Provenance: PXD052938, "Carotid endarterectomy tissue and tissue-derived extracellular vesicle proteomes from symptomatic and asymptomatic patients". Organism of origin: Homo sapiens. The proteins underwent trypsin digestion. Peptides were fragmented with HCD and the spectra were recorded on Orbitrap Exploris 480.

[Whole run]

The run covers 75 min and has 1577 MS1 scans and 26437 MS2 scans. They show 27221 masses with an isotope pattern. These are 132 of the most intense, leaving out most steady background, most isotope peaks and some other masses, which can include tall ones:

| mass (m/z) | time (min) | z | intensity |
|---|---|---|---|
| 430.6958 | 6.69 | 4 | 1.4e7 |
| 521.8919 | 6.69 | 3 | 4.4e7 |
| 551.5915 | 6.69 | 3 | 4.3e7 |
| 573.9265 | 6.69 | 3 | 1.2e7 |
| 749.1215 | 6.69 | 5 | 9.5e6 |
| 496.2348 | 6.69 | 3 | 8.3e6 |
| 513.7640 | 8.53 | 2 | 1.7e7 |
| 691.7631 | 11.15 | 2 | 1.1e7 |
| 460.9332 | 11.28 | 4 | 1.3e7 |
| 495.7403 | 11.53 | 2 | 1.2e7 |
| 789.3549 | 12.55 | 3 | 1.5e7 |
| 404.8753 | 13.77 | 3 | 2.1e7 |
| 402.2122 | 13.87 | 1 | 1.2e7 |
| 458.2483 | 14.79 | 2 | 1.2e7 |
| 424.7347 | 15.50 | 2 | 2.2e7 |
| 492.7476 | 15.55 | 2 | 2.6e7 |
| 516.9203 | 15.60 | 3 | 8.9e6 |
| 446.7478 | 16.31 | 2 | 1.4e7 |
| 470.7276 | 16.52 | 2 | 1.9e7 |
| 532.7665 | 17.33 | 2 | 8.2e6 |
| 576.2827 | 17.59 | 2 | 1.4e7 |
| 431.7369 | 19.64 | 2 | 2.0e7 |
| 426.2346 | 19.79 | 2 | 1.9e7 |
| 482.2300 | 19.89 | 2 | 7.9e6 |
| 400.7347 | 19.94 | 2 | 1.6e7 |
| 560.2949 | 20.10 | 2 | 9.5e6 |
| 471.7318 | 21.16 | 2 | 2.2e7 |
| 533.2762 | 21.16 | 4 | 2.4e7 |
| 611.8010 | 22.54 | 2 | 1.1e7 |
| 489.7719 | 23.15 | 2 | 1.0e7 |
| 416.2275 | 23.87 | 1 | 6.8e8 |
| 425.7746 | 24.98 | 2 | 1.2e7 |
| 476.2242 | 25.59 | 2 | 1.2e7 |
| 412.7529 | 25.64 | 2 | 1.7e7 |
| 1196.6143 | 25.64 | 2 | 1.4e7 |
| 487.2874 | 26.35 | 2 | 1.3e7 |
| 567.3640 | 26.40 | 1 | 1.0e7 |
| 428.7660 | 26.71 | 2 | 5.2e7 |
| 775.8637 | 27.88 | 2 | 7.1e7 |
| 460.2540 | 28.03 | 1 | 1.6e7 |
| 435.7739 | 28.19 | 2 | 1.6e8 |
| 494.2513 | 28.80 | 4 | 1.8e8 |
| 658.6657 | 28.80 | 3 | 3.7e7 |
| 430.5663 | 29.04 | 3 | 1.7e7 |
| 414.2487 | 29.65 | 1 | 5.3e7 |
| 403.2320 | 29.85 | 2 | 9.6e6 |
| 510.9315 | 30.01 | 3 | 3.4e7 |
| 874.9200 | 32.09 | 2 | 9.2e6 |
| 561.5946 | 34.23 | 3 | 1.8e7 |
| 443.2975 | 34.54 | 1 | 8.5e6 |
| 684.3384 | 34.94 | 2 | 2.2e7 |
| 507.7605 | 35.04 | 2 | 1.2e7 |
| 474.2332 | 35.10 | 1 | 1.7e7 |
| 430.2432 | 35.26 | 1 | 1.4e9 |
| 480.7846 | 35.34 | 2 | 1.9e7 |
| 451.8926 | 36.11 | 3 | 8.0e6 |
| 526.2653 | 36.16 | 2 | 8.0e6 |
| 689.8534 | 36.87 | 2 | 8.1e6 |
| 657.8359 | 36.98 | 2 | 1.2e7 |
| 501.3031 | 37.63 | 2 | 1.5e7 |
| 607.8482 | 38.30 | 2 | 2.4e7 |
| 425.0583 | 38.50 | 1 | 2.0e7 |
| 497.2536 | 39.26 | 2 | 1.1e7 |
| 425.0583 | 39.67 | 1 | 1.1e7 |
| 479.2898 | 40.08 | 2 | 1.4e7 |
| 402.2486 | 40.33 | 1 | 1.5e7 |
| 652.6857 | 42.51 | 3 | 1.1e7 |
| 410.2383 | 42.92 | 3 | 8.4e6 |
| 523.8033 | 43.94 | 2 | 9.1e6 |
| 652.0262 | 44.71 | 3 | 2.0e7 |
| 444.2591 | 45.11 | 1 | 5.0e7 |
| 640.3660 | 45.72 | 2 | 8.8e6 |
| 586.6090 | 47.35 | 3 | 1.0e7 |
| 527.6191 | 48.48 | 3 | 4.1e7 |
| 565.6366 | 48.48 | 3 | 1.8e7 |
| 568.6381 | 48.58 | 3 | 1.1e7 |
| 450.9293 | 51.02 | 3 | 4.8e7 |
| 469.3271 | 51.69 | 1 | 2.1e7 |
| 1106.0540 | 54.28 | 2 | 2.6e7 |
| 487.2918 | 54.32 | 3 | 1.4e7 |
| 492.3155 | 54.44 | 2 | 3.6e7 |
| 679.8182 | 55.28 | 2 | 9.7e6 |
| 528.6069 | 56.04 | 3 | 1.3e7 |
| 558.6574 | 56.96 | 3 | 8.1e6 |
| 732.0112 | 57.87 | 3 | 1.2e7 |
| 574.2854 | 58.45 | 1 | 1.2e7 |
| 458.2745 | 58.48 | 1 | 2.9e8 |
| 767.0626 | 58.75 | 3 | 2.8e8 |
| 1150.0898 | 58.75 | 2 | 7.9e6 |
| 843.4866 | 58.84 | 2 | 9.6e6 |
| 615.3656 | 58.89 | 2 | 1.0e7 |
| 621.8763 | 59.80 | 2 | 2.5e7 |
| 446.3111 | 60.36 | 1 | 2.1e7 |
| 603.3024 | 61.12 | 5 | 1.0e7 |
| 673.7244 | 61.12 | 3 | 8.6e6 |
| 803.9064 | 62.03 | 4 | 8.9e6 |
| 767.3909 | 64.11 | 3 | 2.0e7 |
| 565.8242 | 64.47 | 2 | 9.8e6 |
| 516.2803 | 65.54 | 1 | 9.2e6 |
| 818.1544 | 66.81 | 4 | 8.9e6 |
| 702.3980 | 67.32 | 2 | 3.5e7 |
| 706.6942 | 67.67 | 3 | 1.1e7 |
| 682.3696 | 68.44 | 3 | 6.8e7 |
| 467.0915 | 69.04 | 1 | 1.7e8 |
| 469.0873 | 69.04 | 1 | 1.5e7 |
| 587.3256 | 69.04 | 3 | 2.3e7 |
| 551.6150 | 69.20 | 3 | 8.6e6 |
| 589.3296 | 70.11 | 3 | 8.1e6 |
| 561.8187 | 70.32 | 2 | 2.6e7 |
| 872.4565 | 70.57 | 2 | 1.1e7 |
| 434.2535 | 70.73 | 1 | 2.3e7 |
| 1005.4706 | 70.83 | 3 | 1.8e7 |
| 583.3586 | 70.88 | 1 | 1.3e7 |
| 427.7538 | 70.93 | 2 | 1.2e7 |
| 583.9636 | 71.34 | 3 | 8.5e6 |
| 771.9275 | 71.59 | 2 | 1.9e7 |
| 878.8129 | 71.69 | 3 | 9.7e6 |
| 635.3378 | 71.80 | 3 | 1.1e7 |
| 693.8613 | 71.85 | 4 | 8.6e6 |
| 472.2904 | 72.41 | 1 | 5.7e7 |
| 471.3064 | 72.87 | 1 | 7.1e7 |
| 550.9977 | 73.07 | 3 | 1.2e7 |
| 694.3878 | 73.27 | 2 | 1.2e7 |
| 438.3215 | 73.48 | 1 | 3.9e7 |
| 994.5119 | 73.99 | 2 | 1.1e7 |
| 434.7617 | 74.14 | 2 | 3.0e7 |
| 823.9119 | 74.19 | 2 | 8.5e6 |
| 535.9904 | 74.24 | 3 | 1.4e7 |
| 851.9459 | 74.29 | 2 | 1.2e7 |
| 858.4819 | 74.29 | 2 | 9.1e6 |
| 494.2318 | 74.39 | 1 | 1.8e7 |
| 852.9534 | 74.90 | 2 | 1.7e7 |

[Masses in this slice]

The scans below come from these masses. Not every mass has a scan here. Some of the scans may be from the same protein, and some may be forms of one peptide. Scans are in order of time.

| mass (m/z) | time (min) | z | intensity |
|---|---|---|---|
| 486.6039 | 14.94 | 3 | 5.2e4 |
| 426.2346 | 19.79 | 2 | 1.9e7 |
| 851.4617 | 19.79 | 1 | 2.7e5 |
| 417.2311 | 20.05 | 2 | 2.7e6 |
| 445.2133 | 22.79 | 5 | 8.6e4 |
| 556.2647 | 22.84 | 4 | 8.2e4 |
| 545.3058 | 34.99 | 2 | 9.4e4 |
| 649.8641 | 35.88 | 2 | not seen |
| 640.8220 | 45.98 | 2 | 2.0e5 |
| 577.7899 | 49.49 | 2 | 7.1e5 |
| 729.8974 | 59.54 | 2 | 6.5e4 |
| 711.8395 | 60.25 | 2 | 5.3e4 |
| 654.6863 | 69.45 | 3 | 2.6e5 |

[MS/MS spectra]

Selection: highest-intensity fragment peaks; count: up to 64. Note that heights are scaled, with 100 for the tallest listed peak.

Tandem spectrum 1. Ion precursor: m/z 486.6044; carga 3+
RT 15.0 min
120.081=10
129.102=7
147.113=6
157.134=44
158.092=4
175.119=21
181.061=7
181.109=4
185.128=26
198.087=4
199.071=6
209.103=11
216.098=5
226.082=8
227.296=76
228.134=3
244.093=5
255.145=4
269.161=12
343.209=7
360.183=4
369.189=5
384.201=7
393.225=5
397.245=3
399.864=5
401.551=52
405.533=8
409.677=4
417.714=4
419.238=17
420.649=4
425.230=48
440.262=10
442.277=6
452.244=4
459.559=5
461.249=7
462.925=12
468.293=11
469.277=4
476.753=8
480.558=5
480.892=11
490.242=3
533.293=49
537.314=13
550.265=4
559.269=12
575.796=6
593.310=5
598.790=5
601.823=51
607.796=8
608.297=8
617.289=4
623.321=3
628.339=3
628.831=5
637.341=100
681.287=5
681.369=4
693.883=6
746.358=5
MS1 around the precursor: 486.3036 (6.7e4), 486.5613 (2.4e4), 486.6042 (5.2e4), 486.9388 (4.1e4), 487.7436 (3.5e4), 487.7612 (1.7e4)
What each peak is: 175.119 -> y1, 343.209 -> y3, 440.262 -> y4, 537.314 -> y5, 269.161 -> y5++, 681.369 -> y7, 419.238 -> y8++, 476.753 -> y9++, 533.293 -> y10++, 601.823 -> y11++, 401.551 -> y11+++, 637.341 -> y12++, 425.230 -> y12+++, 693.883 -> y13++, 462.925 -> y13+++, 185.128 -> b2, 393.225 -> b4, 461.249 -> b9++, 158.092 -> y1-NH3, 593.310 -> y11-NH3++, 628.339 -> y12-H2O++, 628.831 -> y12-NH3++, 452.244 -> b9-H2O++, 157.134 -> a2, 181.109 -> int AH-CO, 209.103 -> int AH
Match: ALAHLDRGSPPPAR
Confidence: 99%
Alternatives: none close
Protein: Amine oxidase [copper-containing] 3 (AOC3, Q16853) (or a close relative)

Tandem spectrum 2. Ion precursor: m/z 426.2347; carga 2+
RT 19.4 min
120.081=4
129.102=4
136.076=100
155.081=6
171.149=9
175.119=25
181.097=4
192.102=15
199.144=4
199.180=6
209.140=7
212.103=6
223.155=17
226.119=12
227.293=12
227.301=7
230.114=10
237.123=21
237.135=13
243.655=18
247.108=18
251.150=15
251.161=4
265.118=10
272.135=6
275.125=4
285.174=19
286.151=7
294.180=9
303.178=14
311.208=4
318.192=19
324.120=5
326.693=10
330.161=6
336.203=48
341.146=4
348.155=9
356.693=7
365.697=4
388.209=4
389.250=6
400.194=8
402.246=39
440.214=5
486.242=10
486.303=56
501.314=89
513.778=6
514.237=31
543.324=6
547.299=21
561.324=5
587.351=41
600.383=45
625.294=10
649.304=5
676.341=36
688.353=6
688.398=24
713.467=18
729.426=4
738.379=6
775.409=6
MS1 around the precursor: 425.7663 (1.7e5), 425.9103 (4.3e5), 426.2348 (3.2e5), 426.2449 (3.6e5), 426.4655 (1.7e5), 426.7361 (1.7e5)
What each peak is: 175.119 -> y1, 389.250 -> y3, 486.303 -> y4, 243.655 -> y4++, 587.351 -> y5, 294.180 -> y5++, 688.398 -> y6, 265.118 -> b2, 285.174 -> y5-H2O++, 247.108 -> b2-H2O, 348.155 -> b3-H2O, 237.123 -> a2, 136.076 -> immonium Y
Match: YTTPLTR
Confidence: 99%
Alternatives: none close
Protein: Amine oxidase [copper-containing] 3 (AOC3, Q16853)
Probably co-isolated: HVVPNEVVVQR [z=3] - 237.135 -> b2, 303.178 -> y2, 336.203 -> b3, 402.246 -> y3, 501.314 -> y4, 547.299 -> b5, 600.383 -> y5, 676.341 -> b6, 729.426 -> y6, 775.409 -> b7

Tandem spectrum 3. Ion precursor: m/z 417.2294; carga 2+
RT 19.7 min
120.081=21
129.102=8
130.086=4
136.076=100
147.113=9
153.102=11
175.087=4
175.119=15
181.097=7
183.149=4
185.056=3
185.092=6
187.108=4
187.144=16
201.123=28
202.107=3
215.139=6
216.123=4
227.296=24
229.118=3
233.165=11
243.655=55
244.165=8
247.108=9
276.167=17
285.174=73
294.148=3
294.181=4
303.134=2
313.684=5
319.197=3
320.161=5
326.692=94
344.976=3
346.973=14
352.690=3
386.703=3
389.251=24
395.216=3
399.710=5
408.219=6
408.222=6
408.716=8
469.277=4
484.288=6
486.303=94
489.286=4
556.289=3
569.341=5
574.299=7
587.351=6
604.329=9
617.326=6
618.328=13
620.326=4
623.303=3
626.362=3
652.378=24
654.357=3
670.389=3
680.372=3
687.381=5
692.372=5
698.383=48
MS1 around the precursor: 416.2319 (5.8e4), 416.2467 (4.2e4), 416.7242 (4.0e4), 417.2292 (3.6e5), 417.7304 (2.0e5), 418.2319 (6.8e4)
Relative to scan 2, the neutral mass is about 18.01 Da lighter. Recurring here: that scan's y1, y3, y4, y4++, y5 and y5++. Moved by the same mass: that scan's b2 to 247.108, y6 to 670.389.
What each peak is: 175.119 -> y1, 276.167 -> y2, 389.251 -> y3, 486.303 -> y4, 243.655 -> y4++, 587.351 -> y5, 294.181 -> y5++, 670.389 -> y6, 247.108 -> b2, 469.277 -> y4-NH3, 569.341 -> y5-H2O, 285.174 -> y5-H2O++, 652.378 -> y6-H2O, 326.692 -> y6-H2O++, 320.161 -> a3, 408.222 -> precursor-H2O++, 408.716 -> precursor-NH3++, 185.092 -> int T[Dehydrated]T, 187.144 -> int LT-CO, 215.139 -> int LT, 136.076 -> immonium Y
Match: YT[Dehydrated]TPLTR
Confidence: 80%
Alternatives: YTT[Dehydrated]PLTR (prob. 10%)
Localization is not certain.
Protein: Amine oxidase [copper-containing] 3 (AOC3, Q16853)

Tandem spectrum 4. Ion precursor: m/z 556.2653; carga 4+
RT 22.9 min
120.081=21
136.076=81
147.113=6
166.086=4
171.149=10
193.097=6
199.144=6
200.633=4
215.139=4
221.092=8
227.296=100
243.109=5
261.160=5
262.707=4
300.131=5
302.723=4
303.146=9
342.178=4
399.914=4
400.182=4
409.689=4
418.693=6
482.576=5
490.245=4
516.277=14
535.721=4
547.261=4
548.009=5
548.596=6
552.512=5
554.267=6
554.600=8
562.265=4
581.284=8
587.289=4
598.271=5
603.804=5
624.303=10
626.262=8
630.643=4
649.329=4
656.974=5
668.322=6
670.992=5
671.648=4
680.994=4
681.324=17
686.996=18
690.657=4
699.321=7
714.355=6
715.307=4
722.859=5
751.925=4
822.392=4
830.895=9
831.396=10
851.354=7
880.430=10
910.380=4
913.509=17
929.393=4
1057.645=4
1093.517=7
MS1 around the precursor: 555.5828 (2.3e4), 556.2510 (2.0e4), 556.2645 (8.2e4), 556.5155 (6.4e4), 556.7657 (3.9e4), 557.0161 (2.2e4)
What each peak is: 166.086 -> y1, 303.146 -> y2, 598.271 -> y5, 699.321 -> y6, 418.693 -> y7++, 1093.517 -> y10, 547.261 -> y10++, 603.804 -> y11++, 722.859 -> y13++, 830.895 -> y15++, 554.267 -> y15+++, 880.430 -> y16++, 587.289 -> y16+++, 686.996 -> y19+++, 221.092 -> b2, 562.265 -> b5, 409.689 -> y7-H2O++, 193.097 -> a2, 215.139 -> int TL, 243.109 -> int NQ, 300.131 -> int GNQ, 342.178 -> int NQV, 120.081 -> immonium F, 136.076 -> immonium Y, 554.600 -> y15+++ iso1, 831.396 -> y15++ iso1
Match: YGNQVSEHTLGTVHTHSAHF
Confidence: 99%
Alternatives: none close
Protein: Amine oxidase [copper-containing] 3 (AOC3, Q16853)

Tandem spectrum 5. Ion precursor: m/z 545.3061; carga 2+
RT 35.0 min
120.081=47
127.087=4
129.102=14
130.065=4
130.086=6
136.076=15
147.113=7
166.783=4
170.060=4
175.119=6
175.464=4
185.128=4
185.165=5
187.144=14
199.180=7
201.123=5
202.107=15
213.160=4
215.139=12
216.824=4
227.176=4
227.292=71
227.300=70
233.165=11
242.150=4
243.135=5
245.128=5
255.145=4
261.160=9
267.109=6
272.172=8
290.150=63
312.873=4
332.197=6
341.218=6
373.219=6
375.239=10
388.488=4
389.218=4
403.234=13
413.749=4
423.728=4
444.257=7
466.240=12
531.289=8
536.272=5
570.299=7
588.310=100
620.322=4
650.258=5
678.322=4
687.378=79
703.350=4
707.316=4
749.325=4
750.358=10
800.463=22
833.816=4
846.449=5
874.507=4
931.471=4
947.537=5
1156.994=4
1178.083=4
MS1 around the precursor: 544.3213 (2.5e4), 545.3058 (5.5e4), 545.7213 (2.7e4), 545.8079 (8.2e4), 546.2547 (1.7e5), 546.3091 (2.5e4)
What each peak is: 175.119 -> y1, 272.172 -> y2, 373.219 -> y3, 444.257 -> y4, 531.289 -> y5, 588.310 -> y6, 687.378 -> y7, 800.463 -> y8, 947.537 -> y9, 290.150 -> b3, 403.234 -> b4, 255.145 -> y2-NH3, 570.299 -> y6-H2O, 375.239 -> a4, 185.165 -> int LV-CO, 213.160 -> int LV, 233.165 -> int FL-CO, 261.160 -> int FL, 332.197 -> int AFL, 120.081 -> immonium F
Match: AAFLVGSATPR
Confidence: 99%
Alternatives: none close
Protein: Amine oxidase [copper-containing] 3 (AOC3, Q16853)

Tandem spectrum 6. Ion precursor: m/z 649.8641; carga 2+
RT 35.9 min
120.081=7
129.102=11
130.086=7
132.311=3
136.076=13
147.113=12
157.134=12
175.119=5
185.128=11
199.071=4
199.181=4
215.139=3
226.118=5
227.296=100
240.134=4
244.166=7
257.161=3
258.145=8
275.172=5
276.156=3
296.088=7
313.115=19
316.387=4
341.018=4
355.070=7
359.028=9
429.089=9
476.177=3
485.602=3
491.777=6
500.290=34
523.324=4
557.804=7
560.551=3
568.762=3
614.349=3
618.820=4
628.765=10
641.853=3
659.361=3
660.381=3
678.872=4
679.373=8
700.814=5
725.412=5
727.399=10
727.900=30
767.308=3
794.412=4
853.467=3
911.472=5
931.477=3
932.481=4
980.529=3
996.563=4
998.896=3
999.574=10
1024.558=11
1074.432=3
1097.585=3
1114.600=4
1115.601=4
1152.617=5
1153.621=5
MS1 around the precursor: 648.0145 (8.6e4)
What each peak is: 147.113 -> y1, 275.172 -> y2, 999.574 -> y8, 500.290 -> y8++, 1114.600 -> y9, 557.804 -> y9++, 614.349 -> y10++, 185.128 -> b2, 911.472 -> b8, 1024.558 -> b9, 1152.617 -> b10, 129.102 -> y1-H2O, 130.086 -> y1-NH3, 257.161 -> y2-H2O, 258.145 -> y2-NH3, 491.777 -> y8-NH3++, 157.134 -> a2, 996.563 -> a9, 725.412 -> int PARWTI, 1115.601 -> y9 iso1, 1153.621 -> b10 iso1
Match: ALDPARWTIQK
Confidence: 99%
Alternatives: none close
Protein: Amine oxidase [copper-containing] 3 (AOC3, Q16853)

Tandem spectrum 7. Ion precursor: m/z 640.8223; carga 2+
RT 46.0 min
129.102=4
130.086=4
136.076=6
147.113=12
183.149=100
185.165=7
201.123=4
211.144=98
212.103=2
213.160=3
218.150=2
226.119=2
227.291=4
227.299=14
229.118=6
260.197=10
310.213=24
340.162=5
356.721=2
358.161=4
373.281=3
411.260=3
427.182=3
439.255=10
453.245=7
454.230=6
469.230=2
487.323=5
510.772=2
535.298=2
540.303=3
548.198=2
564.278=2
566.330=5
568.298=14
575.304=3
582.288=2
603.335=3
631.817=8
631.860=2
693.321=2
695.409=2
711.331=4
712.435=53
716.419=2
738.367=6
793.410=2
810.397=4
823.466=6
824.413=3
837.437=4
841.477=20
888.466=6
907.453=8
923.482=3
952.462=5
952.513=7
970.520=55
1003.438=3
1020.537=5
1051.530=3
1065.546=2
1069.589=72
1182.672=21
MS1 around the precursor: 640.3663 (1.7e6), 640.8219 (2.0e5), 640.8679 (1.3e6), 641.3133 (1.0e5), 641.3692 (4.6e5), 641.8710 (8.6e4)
What each peak is: 147.113 -> y1, 260.197 -> y2, 603.335 -> y5, 716.419 -> y6, 888.466 -> y8, 1051.530 -> y9, 129.102 -> y1-H2O, 130.086 -> y1-NH3, 212.103 -> b2-H2O, 548.198 -> b5-NH3, 1003.438 -> b9-H2O, 631.817 -> precursor-H2O++, 136.076 -> immonium Y
Match: QTYGDIEVDLK
Confidence: 90%
Alternatives: none close
Protein: Receptor-type tyrosine-protein phosphatase C (PTPRC, P08575)

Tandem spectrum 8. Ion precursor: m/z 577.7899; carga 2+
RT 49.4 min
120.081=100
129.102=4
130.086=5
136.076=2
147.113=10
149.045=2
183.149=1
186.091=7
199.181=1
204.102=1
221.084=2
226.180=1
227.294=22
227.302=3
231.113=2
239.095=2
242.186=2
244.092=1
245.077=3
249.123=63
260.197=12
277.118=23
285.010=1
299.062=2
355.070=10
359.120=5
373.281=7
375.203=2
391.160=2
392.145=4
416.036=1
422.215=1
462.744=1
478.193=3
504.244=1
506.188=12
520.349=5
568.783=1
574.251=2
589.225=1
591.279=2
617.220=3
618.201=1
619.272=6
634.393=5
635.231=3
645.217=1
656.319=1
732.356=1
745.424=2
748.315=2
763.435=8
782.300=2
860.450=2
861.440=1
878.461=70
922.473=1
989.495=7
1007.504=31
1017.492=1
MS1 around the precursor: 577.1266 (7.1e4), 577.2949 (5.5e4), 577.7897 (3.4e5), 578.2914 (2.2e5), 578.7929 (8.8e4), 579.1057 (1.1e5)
What each peak is: 147.113 -> y1, 260.197 -> y2, 373.281 -> y3, 520.349 -> y4, 634.393 -> y5, 763.435 -> y6, 878.461 -> y7, 1007.504 -> y8, 277.118 -> b2, 392.145 -> b3, 635.231 -> b5, 782.300 -> b6, 129.102 -> y1-H2O, 130.086 -> y1-NH3, 242.186 -> y2-H2O, 745.424 -> y6-H2O, 860.450 -> y7-H2O, 861.440 -> y7-NH3, 989.495 -> y8-H2O, 617.220 -> b5-H2O, 618.201 -> b5-NH3, 249.123 -> a2, 568.783 -> precursor-H2O++, 244.092 -> int EN, 245.077 -> int ED, 359.120 -> int DEN, 375.203 -> int NFI, 391.160 -> int ENF, 504.244 -> int ENFI, 506.188 -> int DENF, 120.081 -> immonium F
Match: FEDENFILK
Confidence: 99%
Alternatives: none close
Protein: Peptidyl-prolyl cis-trans isomerase A (PPIA, P62937)

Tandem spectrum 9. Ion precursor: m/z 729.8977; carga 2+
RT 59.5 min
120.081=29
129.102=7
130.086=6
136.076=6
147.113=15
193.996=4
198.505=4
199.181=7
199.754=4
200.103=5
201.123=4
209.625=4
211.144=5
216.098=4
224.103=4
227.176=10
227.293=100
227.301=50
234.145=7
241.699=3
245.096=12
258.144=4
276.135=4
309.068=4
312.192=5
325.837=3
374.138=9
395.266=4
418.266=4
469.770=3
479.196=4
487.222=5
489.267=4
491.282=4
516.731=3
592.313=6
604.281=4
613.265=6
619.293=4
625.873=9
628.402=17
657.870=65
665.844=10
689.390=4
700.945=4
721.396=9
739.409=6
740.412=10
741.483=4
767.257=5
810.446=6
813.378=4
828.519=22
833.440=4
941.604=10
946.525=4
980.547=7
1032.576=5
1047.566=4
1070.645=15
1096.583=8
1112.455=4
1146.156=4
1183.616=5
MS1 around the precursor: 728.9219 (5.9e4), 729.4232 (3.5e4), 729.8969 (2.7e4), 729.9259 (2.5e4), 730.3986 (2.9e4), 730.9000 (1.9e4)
What each peak is: 147.113 -> y1, 234.145 -> y2, 418.266 -> y4, 628.402 -> y6, 741.483 -> y7, 828.519 -> y8, 941.604 -> y9, 1070.645 -> y10, 657.870 -> y12++, 129.102 -> y1-H2O, 130.086 -> y1-NH3, 625.873 -> y12-CH4SO++, 224.103 -> b3-H2O, 613.265 -> b6-H2O, 813.378 -> b8-H2O, 374.138 -> int PM[Oxidation]E, 395.266 -> int LPIA, 487.222 -> int PM[Oxidation]EI
Match: GSPM[Oxidation]EISLPIALSK
Confidence: 99%
Alternatives: none close
Protein: Leukotriene A-4 hydrolase (LTA4H, P09960)

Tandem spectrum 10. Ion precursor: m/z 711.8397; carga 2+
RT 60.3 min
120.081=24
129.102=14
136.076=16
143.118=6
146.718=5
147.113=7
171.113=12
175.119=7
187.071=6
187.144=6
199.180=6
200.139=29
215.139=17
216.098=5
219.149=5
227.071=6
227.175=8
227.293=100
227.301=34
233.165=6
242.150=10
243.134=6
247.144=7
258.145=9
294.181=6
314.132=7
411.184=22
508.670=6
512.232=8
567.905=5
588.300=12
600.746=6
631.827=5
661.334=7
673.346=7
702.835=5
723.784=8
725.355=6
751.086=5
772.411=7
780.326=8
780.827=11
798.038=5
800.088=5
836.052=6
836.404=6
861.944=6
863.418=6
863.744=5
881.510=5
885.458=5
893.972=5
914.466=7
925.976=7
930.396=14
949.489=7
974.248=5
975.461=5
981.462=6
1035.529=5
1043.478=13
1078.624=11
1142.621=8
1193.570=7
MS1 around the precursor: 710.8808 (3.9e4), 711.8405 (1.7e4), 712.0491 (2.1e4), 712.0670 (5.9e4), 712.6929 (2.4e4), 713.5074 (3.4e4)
What each peak is: 175.119 -> y1, 863.418 -> y7, 258.145 -> b2, 673.346 -> b6, 772.411 -> b7, 702.835 -> precursor-H2O++
Match: KEGMNIVEAM[Oxidation]ER
Confidence: 60%
Alternatives: something else (prob. 40%)
Protein: Peptidyl-prolyl cis-trans isomerase A (PPIA, P62937), if the peptide is right

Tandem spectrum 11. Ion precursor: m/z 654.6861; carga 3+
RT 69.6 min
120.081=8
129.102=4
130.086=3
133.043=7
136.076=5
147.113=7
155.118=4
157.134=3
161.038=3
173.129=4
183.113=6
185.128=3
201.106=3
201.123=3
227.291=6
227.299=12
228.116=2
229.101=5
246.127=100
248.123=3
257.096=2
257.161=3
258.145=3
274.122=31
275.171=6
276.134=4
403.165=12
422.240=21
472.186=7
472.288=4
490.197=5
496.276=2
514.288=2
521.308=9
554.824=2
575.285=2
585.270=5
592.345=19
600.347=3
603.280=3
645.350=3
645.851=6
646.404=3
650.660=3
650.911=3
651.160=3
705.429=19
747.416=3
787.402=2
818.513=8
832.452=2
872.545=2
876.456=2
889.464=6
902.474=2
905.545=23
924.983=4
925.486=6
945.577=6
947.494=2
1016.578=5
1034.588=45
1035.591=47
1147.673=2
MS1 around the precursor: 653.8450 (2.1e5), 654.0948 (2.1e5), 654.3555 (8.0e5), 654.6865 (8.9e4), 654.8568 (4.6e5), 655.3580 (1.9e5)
What each peak is: 472.288 -> y4, 600.347 -> y5, 747.416 -> y6, 876.456 -> y7, 947.494 -> y8, 889.464 -> y15++, 924.983 -> y16++, 185.128 -> b2, 902.474 -> b8, 157.134 -> a2, 120.081 -> immonium F, 925.486 -> y16++ iso1
Match: IADEGRLFLAEFQSIPR
Confidence: 90%
Alternatives: none close
Protein: Receptor-type tyrosine-protein phosphatase C (PTPRC, P08575)

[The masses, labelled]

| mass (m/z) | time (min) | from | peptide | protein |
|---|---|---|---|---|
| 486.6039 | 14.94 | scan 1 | ALAHLDRGSPPPAR | AOC3 (or a close relative) |
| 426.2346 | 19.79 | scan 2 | YTTPLTR | AOC3 |
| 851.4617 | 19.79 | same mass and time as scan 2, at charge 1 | YTTPLTR | AOC3 |
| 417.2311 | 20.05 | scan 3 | YT[Dehydrated]TPLTR (site uncertain) | AOC3 |
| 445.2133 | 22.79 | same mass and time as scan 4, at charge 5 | YGNQVSEHTLGTVHTHSAHF | AOC3 |
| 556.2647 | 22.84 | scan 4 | YGNQVSEHTLGTVHTHSAHF | AOC3 |
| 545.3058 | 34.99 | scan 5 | AAFLVGSATPR | AOC3 |
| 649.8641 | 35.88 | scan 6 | ALDPARWTIQK | AOC3 |
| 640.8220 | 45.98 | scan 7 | QTYGDIEVDLK | PTPRC |
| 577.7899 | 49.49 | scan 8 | FEDENFILK | PPIA |
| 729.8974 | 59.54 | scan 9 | GSPM[Oxidation]EISLPIALSK | LTA4H |
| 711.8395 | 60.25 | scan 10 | KEGMNIVEAM[Oxidation]ER (uncertain) | PPIA, if the peptide is right |
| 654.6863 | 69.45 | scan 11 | IADEGRLFLAEFQSIPR | PTPRC |

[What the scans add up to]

- Scans 1, 2, 3, 4, 5 and 6: 5 peptides of Amine oxidase [copper-containing] 3 (AOC3, Q16853). These scans cover residues 109-122, 253-263, 394-400, 507-526 and 575-585 of its 763 residues. 1 of the peptides could also come from a close relative.
- Scans 7 and 11: 2 peptides of Receptor-type tyrosine-protein phosphatase C (PTPRC, P08575). These scans cover residues 646-662 and 1081-1091 of its 1306 residues.